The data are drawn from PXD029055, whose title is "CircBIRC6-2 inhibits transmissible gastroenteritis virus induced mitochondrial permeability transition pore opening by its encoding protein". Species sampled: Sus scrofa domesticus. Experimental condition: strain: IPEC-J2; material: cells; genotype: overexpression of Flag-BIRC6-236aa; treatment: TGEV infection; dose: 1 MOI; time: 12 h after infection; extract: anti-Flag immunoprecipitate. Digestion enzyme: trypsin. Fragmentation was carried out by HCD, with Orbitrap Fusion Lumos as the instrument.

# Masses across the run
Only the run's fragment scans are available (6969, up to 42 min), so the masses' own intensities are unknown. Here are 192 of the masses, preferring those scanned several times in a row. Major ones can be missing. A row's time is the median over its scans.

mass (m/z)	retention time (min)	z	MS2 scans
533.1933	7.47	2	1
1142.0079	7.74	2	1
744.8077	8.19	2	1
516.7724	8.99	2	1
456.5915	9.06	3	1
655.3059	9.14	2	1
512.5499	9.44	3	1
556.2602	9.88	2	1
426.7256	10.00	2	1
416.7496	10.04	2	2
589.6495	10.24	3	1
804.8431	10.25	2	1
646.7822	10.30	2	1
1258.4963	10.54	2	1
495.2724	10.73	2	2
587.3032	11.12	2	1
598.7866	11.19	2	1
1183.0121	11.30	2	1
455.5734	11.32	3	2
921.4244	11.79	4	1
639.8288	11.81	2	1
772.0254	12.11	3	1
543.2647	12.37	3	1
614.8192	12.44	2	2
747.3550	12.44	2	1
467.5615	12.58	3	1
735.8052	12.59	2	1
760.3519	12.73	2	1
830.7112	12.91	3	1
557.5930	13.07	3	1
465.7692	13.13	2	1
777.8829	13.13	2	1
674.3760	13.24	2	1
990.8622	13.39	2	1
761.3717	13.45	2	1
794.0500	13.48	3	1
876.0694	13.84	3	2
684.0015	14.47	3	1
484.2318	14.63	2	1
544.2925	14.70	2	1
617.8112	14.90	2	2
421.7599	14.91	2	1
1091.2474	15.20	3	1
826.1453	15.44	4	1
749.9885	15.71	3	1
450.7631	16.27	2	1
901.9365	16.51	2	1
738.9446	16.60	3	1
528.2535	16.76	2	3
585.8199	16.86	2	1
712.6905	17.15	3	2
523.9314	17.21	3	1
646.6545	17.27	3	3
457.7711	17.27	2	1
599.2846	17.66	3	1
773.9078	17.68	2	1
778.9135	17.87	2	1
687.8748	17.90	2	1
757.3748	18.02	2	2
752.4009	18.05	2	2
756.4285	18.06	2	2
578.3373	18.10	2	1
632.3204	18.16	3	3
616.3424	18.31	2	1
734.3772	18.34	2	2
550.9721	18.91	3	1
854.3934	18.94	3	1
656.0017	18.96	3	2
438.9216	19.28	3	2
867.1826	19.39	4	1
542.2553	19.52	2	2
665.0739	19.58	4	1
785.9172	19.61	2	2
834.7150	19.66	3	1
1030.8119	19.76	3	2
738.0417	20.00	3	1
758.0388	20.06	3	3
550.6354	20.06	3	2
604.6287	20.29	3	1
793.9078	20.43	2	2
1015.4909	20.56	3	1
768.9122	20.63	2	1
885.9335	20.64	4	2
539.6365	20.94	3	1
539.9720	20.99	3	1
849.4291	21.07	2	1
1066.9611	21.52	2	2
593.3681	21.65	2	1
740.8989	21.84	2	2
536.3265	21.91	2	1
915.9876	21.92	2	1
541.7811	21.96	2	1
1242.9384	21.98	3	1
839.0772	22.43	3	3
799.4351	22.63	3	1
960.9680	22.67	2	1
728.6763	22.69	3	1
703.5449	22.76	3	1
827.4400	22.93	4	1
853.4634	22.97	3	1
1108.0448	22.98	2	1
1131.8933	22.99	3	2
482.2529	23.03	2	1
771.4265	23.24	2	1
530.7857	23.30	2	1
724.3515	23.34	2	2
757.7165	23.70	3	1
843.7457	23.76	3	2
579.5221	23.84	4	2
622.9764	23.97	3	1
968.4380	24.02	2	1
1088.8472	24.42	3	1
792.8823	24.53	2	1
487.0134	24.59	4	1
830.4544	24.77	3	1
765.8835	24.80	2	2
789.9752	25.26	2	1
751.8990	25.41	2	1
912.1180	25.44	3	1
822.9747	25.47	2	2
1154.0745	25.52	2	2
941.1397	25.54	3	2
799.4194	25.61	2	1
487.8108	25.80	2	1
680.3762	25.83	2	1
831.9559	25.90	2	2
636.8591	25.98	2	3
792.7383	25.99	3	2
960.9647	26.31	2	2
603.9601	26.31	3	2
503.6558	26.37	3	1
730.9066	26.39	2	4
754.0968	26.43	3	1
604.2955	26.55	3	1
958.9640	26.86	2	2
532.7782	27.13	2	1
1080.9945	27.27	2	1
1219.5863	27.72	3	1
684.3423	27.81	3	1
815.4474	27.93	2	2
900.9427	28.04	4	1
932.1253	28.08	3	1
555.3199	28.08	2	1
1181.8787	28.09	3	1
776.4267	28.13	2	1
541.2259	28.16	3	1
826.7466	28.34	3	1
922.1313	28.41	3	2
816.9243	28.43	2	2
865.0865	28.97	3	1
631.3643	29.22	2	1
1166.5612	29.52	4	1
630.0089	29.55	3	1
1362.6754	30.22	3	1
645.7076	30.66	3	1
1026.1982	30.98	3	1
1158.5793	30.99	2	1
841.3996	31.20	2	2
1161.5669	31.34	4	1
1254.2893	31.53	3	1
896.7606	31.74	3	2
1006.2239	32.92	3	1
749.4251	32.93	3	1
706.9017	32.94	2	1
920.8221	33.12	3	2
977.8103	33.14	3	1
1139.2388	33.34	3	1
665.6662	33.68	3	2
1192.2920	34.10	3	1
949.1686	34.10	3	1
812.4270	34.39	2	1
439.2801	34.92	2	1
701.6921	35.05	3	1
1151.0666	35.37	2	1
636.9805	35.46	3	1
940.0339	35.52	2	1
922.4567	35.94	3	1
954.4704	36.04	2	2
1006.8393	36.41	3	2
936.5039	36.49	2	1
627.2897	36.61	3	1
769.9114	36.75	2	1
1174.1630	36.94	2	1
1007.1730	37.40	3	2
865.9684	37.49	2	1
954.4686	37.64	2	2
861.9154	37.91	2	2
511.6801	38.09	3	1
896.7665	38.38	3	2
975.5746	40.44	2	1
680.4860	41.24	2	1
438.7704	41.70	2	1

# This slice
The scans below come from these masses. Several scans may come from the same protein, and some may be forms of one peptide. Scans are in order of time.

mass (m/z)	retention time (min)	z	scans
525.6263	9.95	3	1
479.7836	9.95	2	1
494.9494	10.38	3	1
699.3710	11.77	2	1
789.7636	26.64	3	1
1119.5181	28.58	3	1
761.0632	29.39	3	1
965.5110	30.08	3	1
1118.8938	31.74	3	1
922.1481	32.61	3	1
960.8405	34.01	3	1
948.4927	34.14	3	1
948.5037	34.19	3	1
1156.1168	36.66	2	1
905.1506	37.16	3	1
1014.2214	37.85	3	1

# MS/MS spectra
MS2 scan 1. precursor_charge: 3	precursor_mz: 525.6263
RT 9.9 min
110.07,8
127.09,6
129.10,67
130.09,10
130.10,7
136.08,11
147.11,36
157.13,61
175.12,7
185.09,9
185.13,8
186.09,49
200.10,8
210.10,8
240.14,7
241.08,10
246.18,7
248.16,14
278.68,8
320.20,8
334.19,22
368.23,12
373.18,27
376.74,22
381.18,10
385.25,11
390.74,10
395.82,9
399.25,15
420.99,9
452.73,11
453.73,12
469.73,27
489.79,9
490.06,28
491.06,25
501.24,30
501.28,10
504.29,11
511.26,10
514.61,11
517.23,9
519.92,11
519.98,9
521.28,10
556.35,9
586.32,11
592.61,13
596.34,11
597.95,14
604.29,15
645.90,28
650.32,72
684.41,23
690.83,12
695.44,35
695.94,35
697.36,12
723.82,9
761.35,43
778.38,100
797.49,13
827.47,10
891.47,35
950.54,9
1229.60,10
Matches:
1) KKVEAQLQEM(ox)QVK: secure
From: Myosin-9 (A0A480TYA2)
Marked peaks: b2 2+ 129.10, y1-NH3 130.09, y1 147.11, y2 246.18, b5 2+ 278.68, b6-NH3 2+ 334.19, y6-NH3 2+ 381.18, b7-NH3 2+ 390.74, b7 2+ 399.25, p-CH4SO 3+ 504.29, y4 521.28, b5 556.35, y5-CH4SO 586.32, y5 650.32, b6 684.41, y6-NH3 761.35, y6 778.38, b7 797.49, y7-CH4SO 827.47, y7 891.47

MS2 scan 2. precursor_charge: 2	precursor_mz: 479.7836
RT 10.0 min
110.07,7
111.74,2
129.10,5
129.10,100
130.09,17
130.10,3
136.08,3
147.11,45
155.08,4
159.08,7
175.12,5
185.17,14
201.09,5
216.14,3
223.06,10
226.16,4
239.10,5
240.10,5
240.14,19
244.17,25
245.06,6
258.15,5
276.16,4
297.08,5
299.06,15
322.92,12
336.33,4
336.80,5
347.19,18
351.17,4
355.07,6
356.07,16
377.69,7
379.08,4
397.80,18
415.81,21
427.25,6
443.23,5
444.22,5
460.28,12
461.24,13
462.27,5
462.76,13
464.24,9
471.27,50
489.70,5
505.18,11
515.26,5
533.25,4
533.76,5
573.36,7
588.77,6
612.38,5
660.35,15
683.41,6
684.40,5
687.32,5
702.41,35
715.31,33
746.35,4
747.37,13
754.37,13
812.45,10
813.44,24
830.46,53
Matches:
1) KQEIIAEK: secure
From: Coronin (CORO1C, A0A8D1BY18)
Marked peaks: y1-H2O 129.10, y1-NH3 130.09, y1 147.11, b2-NH3 240.14, y2-H2O 258.15, y2 276.16, y3 347.19, y4 460.28, p-NH3 2+ 471.27, y5 573.36, b5 612.38, b6 683.41, y6 702.41, b7 812.45, y7-NH3 813.44, y7 830.46

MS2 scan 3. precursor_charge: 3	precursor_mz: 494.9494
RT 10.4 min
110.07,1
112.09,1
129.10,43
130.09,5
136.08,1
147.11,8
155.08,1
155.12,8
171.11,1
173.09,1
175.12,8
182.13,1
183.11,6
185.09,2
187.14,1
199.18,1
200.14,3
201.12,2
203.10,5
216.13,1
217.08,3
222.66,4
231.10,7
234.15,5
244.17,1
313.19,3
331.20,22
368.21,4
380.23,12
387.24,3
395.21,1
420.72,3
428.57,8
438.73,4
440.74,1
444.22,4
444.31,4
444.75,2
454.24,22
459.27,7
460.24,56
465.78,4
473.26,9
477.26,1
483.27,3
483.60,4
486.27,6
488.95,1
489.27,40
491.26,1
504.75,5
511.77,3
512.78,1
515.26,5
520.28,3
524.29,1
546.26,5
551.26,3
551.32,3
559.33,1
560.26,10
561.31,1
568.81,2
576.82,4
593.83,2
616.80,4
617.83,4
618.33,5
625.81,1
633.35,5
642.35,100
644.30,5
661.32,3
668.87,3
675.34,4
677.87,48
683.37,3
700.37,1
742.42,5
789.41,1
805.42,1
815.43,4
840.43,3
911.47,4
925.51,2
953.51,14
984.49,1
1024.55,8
Matches:
1) KAPLRDETQLPSK: secure
From: LIM domain 7 (A0A4X1V6M2)
Marked peaks: imm R-NH3 112.09, y1-H2O 129.10, y1-NH3 130.09, y1 147.11, b2-H2O 182.13, b2-NH3 183.11, int PS 185.09, b2 200.14, int ET-CO 203.10, y2-H2O 216.13, int ET 231.10, y2 234.15, y3-H2O 313.19, y3 331.20, y11 3+ 428.57, p-H2O 3+ 488.95, p-NH3 3+ 489.27, b9-NH3 2+ 511.77, b9 2+ 520.28, b10 2+ 576.82, y10 2+ 593.83, y11-H2O 2+ 633.35, y11 2+ 642.35, b12 2+ 668.87, y12 2+ 677.87

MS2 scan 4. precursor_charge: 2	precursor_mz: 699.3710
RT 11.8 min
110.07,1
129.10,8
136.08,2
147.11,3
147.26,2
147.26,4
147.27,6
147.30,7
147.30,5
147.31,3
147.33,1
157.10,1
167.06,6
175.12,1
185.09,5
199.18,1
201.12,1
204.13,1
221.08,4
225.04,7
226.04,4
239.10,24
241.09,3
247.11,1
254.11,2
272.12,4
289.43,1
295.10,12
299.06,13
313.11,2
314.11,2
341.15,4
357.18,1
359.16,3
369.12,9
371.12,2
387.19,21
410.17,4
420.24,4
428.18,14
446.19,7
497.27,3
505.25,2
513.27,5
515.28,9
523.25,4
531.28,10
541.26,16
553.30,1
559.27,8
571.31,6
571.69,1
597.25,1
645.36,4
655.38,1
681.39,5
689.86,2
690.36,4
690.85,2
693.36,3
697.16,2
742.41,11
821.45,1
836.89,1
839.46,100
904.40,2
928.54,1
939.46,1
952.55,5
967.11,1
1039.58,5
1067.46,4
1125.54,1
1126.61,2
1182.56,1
Matches:
1) SPSSSIPPPSAGSVK: secure
From: LIM domain 7 (A0A4X1V6M2)
Marked peaks: y1-H2O 129.10, y1 147.11, a2 157.10, b2 185.09, int SI 201.12, b3-H2O 254.11, b3 272.12, b4-H2O 341.15, b4 359.16, y9 2+ 420.24, b5-H2O 428.18, b5 446.19, y6-NH3 531.28, b6-H2O 541.26, b6 559.27, y7 645.36, p-H2O 2+ 690.36, p-NH3 2+ 690.85, y8 742.41, y9-H2O 821.45, y9 839.46, y10 952.55, y11 1039.58, y12 1126.61

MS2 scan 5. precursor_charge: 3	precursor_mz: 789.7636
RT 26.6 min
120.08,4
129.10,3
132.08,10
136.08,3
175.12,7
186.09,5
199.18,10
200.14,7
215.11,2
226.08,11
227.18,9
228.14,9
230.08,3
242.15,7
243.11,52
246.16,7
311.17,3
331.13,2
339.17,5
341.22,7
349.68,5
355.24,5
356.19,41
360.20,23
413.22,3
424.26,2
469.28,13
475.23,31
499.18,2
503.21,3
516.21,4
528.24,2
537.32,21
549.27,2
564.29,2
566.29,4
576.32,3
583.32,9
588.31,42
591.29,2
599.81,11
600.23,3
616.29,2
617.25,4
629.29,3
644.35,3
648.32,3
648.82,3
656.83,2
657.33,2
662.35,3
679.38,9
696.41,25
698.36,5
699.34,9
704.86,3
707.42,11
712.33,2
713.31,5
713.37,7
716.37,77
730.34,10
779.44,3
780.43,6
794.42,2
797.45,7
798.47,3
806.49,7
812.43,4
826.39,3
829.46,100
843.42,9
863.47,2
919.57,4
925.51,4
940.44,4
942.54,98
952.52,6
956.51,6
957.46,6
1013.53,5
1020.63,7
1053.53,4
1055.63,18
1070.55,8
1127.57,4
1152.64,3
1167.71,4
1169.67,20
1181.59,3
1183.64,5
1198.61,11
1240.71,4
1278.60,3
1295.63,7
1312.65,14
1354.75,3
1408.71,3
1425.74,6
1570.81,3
Matches:
1) NQILNLTTDNANILLQIDNAR: secure
From: Keratin, type I cytoskeletal 10 (KRT10, P13645, Homo sapiens) (or a close relative), a common contaminant
Marked peaks: y1 175.12, int NA 186.09, int LN-CO 200.14, a2 215.11, b2-NH3 226.08, int LN 228.14, int DN 230.08, int QI 242.15, b2 243.11, y2 246.16, int TDN 331.13, b3-NH3 339.17, int ILN 341.22, y6-H2O 2+ 349.68, int QIL 355.24, b3 356.19, y3 360.20, int NANI 413.22, b4 469.28, y4 475.23, b5-NH3 566.29, b5 583.32, y5 588.31, b6-NH3 679.38, b6 696.41, y6-H2O 698.36, y6-NH3 699.34, y6 716.37, b7-H2O 779.44, b7-NH3 780.43, b7 797.45, y7-NH3 812.43, y7 829.46, y8-NH3 925.51, y8 942.54, b9 1013.53, y9 1055.63, b10 1127.57, y10-NH3 1152.64, y10 1169.67, b11-NH3 1181.59, b11 1198.61, y11 1240.71, b12-NH3 1295.63, b12 1312.65, y12 1354.75, b13-NH3 1408.71, b13 1425.74, y14 1570.81
Apparently also in the isolation window: LLGQFTLVGIPPAPR, 2+, precursor 789.98. Ions: b2 227.18, y5 537.32, y7 707.42, y8 806.49, y9 919.57, y10 1020.63

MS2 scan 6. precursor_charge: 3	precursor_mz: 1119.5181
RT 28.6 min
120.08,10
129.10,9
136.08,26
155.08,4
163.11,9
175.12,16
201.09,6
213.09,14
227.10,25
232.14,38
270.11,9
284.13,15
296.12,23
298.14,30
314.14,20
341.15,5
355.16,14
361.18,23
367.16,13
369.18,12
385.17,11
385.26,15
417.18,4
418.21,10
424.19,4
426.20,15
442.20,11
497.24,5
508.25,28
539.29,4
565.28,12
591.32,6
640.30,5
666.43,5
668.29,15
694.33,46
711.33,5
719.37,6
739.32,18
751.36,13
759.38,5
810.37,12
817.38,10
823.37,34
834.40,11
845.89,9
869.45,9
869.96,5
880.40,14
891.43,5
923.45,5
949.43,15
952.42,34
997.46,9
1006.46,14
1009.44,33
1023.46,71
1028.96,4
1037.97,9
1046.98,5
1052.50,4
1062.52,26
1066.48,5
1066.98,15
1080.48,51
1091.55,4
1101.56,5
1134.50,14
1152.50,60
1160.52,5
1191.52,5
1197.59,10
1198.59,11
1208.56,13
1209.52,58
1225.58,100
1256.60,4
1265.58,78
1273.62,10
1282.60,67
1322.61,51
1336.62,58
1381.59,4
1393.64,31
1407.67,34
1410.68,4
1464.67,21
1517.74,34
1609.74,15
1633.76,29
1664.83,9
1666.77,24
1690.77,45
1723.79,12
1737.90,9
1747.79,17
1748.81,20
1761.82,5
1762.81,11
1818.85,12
Matches: no peptide assigned

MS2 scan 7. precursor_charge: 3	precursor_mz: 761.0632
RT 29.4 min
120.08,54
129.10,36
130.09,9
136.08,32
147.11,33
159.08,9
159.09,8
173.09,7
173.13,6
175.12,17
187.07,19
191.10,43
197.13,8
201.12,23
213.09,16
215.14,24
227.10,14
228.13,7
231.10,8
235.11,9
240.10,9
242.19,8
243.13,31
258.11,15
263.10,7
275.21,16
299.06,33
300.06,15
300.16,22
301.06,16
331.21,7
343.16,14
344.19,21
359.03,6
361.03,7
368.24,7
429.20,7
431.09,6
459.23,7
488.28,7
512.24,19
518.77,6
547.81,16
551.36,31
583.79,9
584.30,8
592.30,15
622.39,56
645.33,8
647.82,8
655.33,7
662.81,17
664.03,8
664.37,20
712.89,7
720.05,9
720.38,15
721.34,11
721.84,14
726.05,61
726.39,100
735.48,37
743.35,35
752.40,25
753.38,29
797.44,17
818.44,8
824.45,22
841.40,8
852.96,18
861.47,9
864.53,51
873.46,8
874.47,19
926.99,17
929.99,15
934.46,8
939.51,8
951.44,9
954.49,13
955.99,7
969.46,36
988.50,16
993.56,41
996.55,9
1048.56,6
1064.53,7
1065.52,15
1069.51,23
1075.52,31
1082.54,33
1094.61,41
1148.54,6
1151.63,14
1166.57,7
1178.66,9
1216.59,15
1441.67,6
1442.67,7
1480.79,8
Matches:
1) ADLEMQIE(cam)SLTEELAYLKK: favoured
From: Keratin, type I cytoskeletal 10 (KRT10, P13645, Homo sapiens) (or a close relative), a common contaminant, if the peptide is right
Marked peaks: y1-H2O 129.10, y1-NH3 130.09, imm Y 136.08, y1 147.11, a2 159.08, b2 187.07, y2 275.21, b3 300.16, y6 2+ 368.24, b4 429.20, y8-H2O 2+ 488.28, y9 2+ 547.81, y4 551.36, y5 622.39, y6 735.48, y13 2+ 797.44, y14-NH3 2+ 852.96, y14 2+ 861.47, y7 864.53, y15 2+ 926.99, y8 993.56, y9 1094.61, y12 1480.79

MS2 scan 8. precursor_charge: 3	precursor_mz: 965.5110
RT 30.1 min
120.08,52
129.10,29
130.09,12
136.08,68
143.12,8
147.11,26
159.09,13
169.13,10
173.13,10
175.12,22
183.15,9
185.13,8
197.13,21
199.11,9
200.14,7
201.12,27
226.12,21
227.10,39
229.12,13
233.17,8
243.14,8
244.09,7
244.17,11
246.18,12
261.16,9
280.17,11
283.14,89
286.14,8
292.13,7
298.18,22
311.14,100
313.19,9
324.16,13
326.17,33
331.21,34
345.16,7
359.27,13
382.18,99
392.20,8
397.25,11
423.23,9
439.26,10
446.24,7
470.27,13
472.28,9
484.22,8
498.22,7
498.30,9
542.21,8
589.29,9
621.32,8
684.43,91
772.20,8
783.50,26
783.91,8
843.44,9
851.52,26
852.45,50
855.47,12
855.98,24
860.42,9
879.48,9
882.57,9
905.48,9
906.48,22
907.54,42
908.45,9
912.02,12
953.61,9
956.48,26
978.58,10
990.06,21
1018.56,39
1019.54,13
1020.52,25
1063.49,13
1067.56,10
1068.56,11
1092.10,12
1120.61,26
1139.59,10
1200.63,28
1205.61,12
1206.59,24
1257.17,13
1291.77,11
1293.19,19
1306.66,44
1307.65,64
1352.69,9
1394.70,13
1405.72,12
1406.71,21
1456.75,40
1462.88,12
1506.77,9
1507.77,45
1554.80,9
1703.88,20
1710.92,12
Matches:
1) FYALC(cam)GFGGVLSC(cam)GLTHTAVVPLDLVK: secure
From: Solute carrier family 25 member 3 (A0A8D0I1J1)
Marked peaks: imm F 120.08, y1-H2O 129.10, y1-NH3 130.09, imm Y 136.08, y1 147.11, y2 246.18, a2 283.14, b2 311.14, int PLD 326.17, int ALC(cam) 345.16, y3 359.27, b3 382.18, int PLDL 439.26, y6 684.43, y7 783.50, y16 2+ 855.47, y8 882.57, y17 2+ 912.02, y9 953.61, y19 2+ 990.06, y20 2+ 1018.56, y21 2+ 1092.10, y22 2+ 1120.61, y23 2+ 1200.63, y24 2+ 1257.17, y14 1462.88

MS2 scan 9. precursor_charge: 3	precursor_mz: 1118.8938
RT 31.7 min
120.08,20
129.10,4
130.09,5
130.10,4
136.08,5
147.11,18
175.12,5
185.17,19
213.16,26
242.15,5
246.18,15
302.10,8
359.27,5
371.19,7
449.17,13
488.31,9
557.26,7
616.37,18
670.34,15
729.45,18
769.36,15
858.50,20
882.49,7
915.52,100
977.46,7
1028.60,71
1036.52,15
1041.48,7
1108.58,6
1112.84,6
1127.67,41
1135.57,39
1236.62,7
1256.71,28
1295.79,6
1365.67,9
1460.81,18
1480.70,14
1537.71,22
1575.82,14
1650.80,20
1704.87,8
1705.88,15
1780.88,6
Matches:
1) VLAAQETHEGVTEDGIEDGFEVLGEIQEIVK: secure
From: Coatomer subunit beta' (COPB2, A0A8D1C0Z3)
Marked peaks: imm F 120.08, y1-H2O 129.10, y1-NH3 130.09, y1 147.11, a2 185.17, b2 213.16, int IQ 242.15, y2 246.18, int EDG 302.10, y3 359.27, int EIQ 371.19, int EDGF 449.17, y4 488.31, y5 616.37, y6 729.45, b15 2+ 769.36, y7 858.50, y8 915.52, y9 1028.60, b10 1036.52, b20-NH3 2+ 1041.48, y10 1127.67, b11 1135.57, b12 1236.62, y11 1256.71, b13 1365.67, y13 1460.81, b14 1480.70, b15 1537.71, y14 1575.82, b16 1650.80, y15 1704.87, y15 M+1 1705.88

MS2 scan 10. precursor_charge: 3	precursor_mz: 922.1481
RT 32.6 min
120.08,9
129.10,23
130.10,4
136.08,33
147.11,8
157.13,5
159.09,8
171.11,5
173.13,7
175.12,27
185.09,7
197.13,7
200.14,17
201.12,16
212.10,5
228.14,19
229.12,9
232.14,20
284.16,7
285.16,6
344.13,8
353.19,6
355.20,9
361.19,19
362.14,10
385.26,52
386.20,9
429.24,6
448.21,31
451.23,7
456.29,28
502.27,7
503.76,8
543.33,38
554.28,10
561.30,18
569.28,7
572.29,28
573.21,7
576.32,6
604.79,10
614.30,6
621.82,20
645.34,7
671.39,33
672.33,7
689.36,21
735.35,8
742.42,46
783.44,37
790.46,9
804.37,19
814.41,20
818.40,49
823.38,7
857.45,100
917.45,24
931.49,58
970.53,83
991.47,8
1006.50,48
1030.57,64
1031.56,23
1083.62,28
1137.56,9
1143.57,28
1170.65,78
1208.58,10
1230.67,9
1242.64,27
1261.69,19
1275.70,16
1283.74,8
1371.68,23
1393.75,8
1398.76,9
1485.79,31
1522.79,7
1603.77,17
Matches:
1) APPNAYTVTDLVEYSIVIEQLSEGR: secure
From: Dolichyl-diphosphooligosaccharide--protein glycosyltransferase 48 kDa subunit (DDOST, Q29381)
Marked peaks: imm Y 136.08, y1 175.12, y2 232.14, y3 361.19, int VTDL 429.24, y4 448.21, b5 451.23, y5 561.30, b6 614.30, y6-NH3 672.33, y6 689.36, b8 814.41, y7 818.40, y8 931.49, y9 1030.57, b11 1143.57, y11 1230.67, b12 1242.64, b13 1371.68, y12 1393.75, y13 1522.79, b15-H2O 1603.77

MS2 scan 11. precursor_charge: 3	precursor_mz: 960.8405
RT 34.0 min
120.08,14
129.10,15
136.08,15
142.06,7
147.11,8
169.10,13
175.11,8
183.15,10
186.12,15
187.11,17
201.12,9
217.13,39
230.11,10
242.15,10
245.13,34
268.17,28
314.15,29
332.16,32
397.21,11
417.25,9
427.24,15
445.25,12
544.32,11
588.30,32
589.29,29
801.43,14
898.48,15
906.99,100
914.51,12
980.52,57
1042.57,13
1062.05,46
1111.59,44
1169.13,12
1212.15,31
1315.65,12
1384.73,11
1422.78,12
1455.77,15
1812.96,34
Matches:
1) DVPFSIVYFPLFANLDQLGRPASGEK: probable
From: Mitochondrial glutamate carrier 1 (SLC25A22, A0A0B8RSA0)
Marked peaks: imm F 120.08, y1-H2O 129.10, imm Y 136.08, y1 147.11, int PA 169.10, a2 187.11, int SI 201.12, int PF-CO 217.13, int QL 242.15, int PF 245.13, int PFS-H2O 314.15, int PFS 332.16, int PFSI 445.25, int PFSIV 544.32, y6 588.30, y8 801.43, y17-NH3 2+ 898.48, y17 2+ 906.99, y9 914.51, y18 2+ 980.52, y10 1042.57, y19 2+ 1062.05, y20 2+ 1111.59, y13 1384.73, y14 1455.77, y17 1812.96

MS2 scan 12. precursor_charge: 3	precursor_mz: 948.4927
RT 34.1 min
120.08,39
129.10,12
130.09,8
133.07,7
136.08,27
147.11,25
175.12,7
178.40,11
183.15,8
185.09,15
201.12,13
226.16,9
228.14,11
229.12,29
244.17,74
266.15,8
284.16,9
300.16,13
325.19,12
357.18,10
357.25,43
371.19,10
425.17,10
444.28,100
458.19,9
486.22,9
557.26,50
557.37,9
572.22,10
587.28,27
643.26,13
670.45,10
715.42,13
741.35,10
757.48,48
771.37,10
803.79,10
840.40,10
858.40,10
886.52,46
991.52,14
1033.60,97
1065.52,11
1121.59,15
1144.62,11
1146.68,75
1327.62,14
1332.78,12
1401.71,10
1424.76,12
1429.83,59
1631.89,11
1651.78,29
Matches:
1) VEAAGEPSPLNFDSPSVLFESLISPIK: probable
From: Bifunctional lysine-specific demethylase and histidyl-hydroxylase (A0A8D1T953)
Marked peaks: imm F 120.08, y1-H2O 129.10, y1-NH3 130.09, y1 147.11, int PS 185.09, a2 201.12, int LN 228.14, b2 229.12, int PSV-H2O 266.15, int PSV 284.16, b3 300.16, int PLN 325.19, y3 357.25, b4 371.19, y4 444.28, b6 557.26, y5 557.37, int PLNFD 587.28, y6 670.45, y13 2+ 715.42, b8 741.35, y7 757.48, y8 886.52, y9 1033.60, b11 1065.52, y10 1146.68, b13 1327.62, y12 1332.78, y13 1429.83, y15 1631.89

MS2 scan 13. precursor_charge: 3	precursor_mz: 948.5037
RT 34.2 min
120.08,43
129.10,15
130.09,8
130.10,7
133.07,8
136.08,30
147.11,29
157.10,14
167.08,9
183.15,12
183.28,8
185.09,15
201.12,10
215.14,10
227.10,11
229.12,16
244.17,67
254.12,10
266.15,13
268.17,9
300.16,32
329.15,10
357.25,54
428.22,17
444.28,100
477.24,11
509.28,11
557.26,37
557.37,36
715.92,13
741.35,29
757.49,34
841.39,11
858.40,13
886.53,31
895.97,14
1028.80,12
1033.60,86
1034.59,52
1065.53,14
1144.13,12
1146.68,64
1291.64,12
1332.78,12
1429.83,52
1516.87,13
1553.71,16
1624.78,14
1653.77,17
Same precursor as scan 12 and at about the same time. The peaks in common include scan 12's y4, y5, y7, y8, y9, y10, y12 and y13.
Matches:
1) VEAAGEPSPLNFDSPSVLFESLISPIK: secure
From: Bifunctional lysine-specific demethylase and histidyl-hydroxylase (A0A8D1T953)
Marked peaks: imm F 120.08, y1-H2O 129.10, y1-NH3 130.09, y1 147.11, int PS-CO 157.10, int PS-H2O 167.08, int PS 185.09, a2 201.12, int EP 227.10, b2 229.12, b3 300.16, int EAAG 329.15, y3 357.25, b5 428.22, y4 444.28, int LFES 477.24, int PSPLN 509.28, b6 557.26, y5 557.37, b8 741.35, y7 757.49, y8 886.53, y9 1033.60, b11 1065.53, y21 2+ 1144.13, y10 1146.68, y12 1332.78, y13 1429.83, y14 1516.87

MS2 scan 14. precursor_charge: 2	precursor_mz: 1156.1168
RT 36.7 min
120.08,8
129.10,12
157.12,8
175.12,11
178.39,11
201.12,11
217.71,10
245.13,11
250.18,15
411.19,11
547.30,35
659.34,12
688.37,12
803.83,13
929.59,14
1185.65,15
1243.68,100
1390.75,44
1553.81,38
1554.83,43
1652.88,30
Matches:
1) DVPFSIVYFPLFANLDQLGR: uncertain
2) DVPFSIVYFPLFANLNELGR: outside chance
From: Mitochondrial glutamate carrier 1 (SLC25A22, A0A0B8RSA0), if the peptide is right
Marked peaks, taking the likeliest candidate: imm F 120.08, y1 175.12, int SI 201.12, int PF 245.13, b6 659.34, y11 1243.68, y12 1390.75, y13 1553.81, y13 M+1 1554.83, y14 1652.88

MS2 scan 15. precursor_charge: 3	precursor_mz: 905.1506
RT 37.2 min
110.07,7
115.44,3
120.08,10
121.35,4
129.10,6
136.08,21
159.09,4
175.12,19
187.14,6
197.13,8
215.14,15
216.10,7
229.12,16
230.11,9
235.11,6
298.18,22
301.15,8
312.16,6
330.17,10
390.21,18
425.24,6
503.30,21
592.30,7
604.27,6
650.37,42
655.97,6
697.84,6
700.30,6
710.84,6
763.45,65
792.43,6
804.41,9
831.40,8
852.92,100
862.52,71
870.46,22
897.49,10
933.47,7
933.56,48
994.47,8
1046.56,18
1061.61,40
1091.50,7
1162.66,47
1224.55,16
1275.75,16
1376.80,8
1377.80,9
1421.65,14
Matches:
1) LDTLC(cam)DLYETLTITQAVIFINTR: favoured
2) LDTLC(cam)DLYETLTITQAVIFLNTR: outside chance
From: RNA helicase (EIF4A1, A0A8D1Z6Z3)
Marked peaks, taking the likeliest candidate: imm F 120.08, imm Y 136.08, y1 175.12, int TL-CO 187.14, int TL-H2O 197.13, int TL 215.14, int NT 216.10, b2 229.12, int TQ 230.11, int TQA 301.15, b3-H2O 312.16, b3 330.17, y3 390.21, b4-H2O 425.24, y4 503.30, y5 650.37, b6-H2O 700.30, y6 763.45, b7 831.40, y7 862.52, y8 933.56, y9 1061.61, y10 1162.66, b10 1224.55, y11 1275.75, y12 1376.80, y12 M+1 1377.80

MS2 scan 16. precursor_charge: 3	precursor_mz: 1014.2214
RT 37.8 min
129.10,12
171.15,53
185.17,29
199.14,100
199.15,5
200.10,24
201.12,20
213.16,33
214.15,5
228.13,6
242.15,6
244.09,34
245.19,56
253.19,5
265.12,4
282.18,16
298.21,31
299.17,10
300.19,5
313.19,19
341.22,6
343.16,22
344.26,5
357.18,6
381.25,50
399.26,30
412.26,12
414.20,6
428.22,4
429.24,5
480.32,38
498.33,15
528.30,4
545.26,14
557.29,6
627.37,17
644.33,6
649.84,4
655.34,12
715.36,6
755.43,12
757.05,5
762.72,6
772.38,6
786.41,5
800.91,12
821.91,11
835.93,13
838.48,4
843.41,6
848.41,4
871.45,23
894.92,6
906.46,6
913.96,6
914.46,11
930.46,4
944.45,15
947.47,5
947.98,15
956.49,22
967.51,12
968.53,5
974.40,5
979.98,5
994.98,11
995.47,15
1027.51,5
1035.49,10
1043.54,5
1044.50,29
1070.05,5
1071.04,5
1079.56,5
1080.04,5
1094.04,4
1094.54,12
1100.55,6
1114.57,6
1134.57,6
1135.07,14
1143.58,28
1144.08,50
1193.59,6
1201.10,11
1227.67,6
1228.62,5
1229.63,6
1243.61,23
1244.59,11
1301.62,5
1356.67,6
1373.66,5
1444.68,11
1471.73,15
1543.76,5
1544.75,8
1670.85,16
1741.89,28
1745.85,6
Matches:
1) VVVTVEQTEEELDKAASTINEVAQIVLL: secure
From: Serine palmitoyltransferase 1 (SPTLC1, A0A8D1KWV6)
Marked peaks: a2 171.15, int IV-CO 185.17, b2 199.14, int AQ 200.10, int VT 201.12, int IV 213.16, int QI-CO 214.15, int IN 228.13, int QI 242.15, int NE 244.09, y2 245.19, int VVT-H2O 282.18, b3 298.21, int VAQ 299.17, int VVT 300.19, int AQI 313.19, int QIV 341.22, int NEV 343.16, y3 344.26, int VEQ 357.18, b4-H2O 381.25, b4 399.26, int VAQI 412.26, int NEVA 414.20, int EVAQ 428.22, int VTVE 429.24, b5-H2O 480.32, b5 498.33, b6 627.37, b7 755.43, b15 2+ 835.93, b16 2+ 871.45, b17-NH3 2+ 906.46, b18-H2O 2+ 956.49, b9-H2O 967.51, b20-H2O 2+ 1070.05, b10 1114.57, b21-H2O 2+ 1134.57, b21-NH3 2+ 1135.07, b21 2+ 1143.58, b21 2+ M+1 1144.08, b23 2+ 1228.62, b11 1243.61, b13 1471.73, b15 1670.85, b16 1741.89

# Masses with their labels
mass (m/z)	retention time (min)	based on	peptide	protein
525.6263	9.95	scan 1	KKVEAQLQEM(ox)QVK	Myosin-9 (A0A480TYA2)
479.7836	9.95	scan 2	KQEIIAEK	CORO1C
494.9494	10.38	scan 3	KAPLRDETQLPSK	LIM domain 7 (A0A4X1V6M2)
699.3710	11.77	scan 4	SPSSSIPPPSAGSVK	LIM domain 7 (A0A4X1V6M2)
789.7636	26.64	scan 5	NQILNLTTDNANILLQIDNAR	KRT10 of Homo sapiens (or a close relative), a contaminant
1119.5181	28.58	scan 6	unassigned	-
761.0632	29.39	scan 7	ADLEMQIE(cam)SLTEELAYLKK (uncertain)	KRT10 of Homo sapiens (or a close relative), a contaminant, if the peptide is right
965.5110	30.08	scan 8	FYALC(cam)GFGGVLSC(cam)GLTHTAVVPLDLVK	Solute carrier family 25 member 3 (A0A8D0I1J1)
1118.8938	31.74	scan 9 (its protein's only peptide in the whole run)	VLAAQETHEGVTEDGIEDGFEVLGEIQEIVK	COPB2 (rests on one peptide)
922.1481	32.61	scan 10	APPNAYTVTDLVEYSIVIEQLSEGR	DDOST
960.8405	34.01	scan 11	DVPFSIVYFPLFANLDQLGRPASGEK	SLC25A22
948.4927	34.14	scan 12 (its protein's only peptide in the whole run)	VEAAGEPSPLNFDSPSVLFESLISPIK	Bifunctional lysine-specific demethylase and histidyl-hydroxylase (A0A8D1T953) (rests on one peptide)
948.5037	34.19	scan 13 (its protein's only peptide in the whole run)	VEAAGEPSPLNFDSPSVLFESLISPIK	Bifunctional lysine-specific demethylase and histidyl-hydroxylase (A0A8D1T953) (rests on one peptide)
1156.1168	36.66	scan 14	DVPFSIVYFPLFANLDQLGR (uncertain)	SLC25A22, if the peptide is right
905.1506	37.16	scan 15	LDTLC(cam)DLYETLTITQAVIFINTR (I or L uncertain)	EIF4A1
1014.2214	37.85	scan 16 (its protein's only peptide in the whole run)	VVVTVEQTEEELDKAASTINEVAQIVLL	SPTLC1 (rests on one peptide)

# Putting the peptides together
- Scans 3 and 4: 2 peptides of LIM domain 7 (A0A4X1V6M2). These scans cover residues 465-477 and 1171-1185 of its 1287 residues.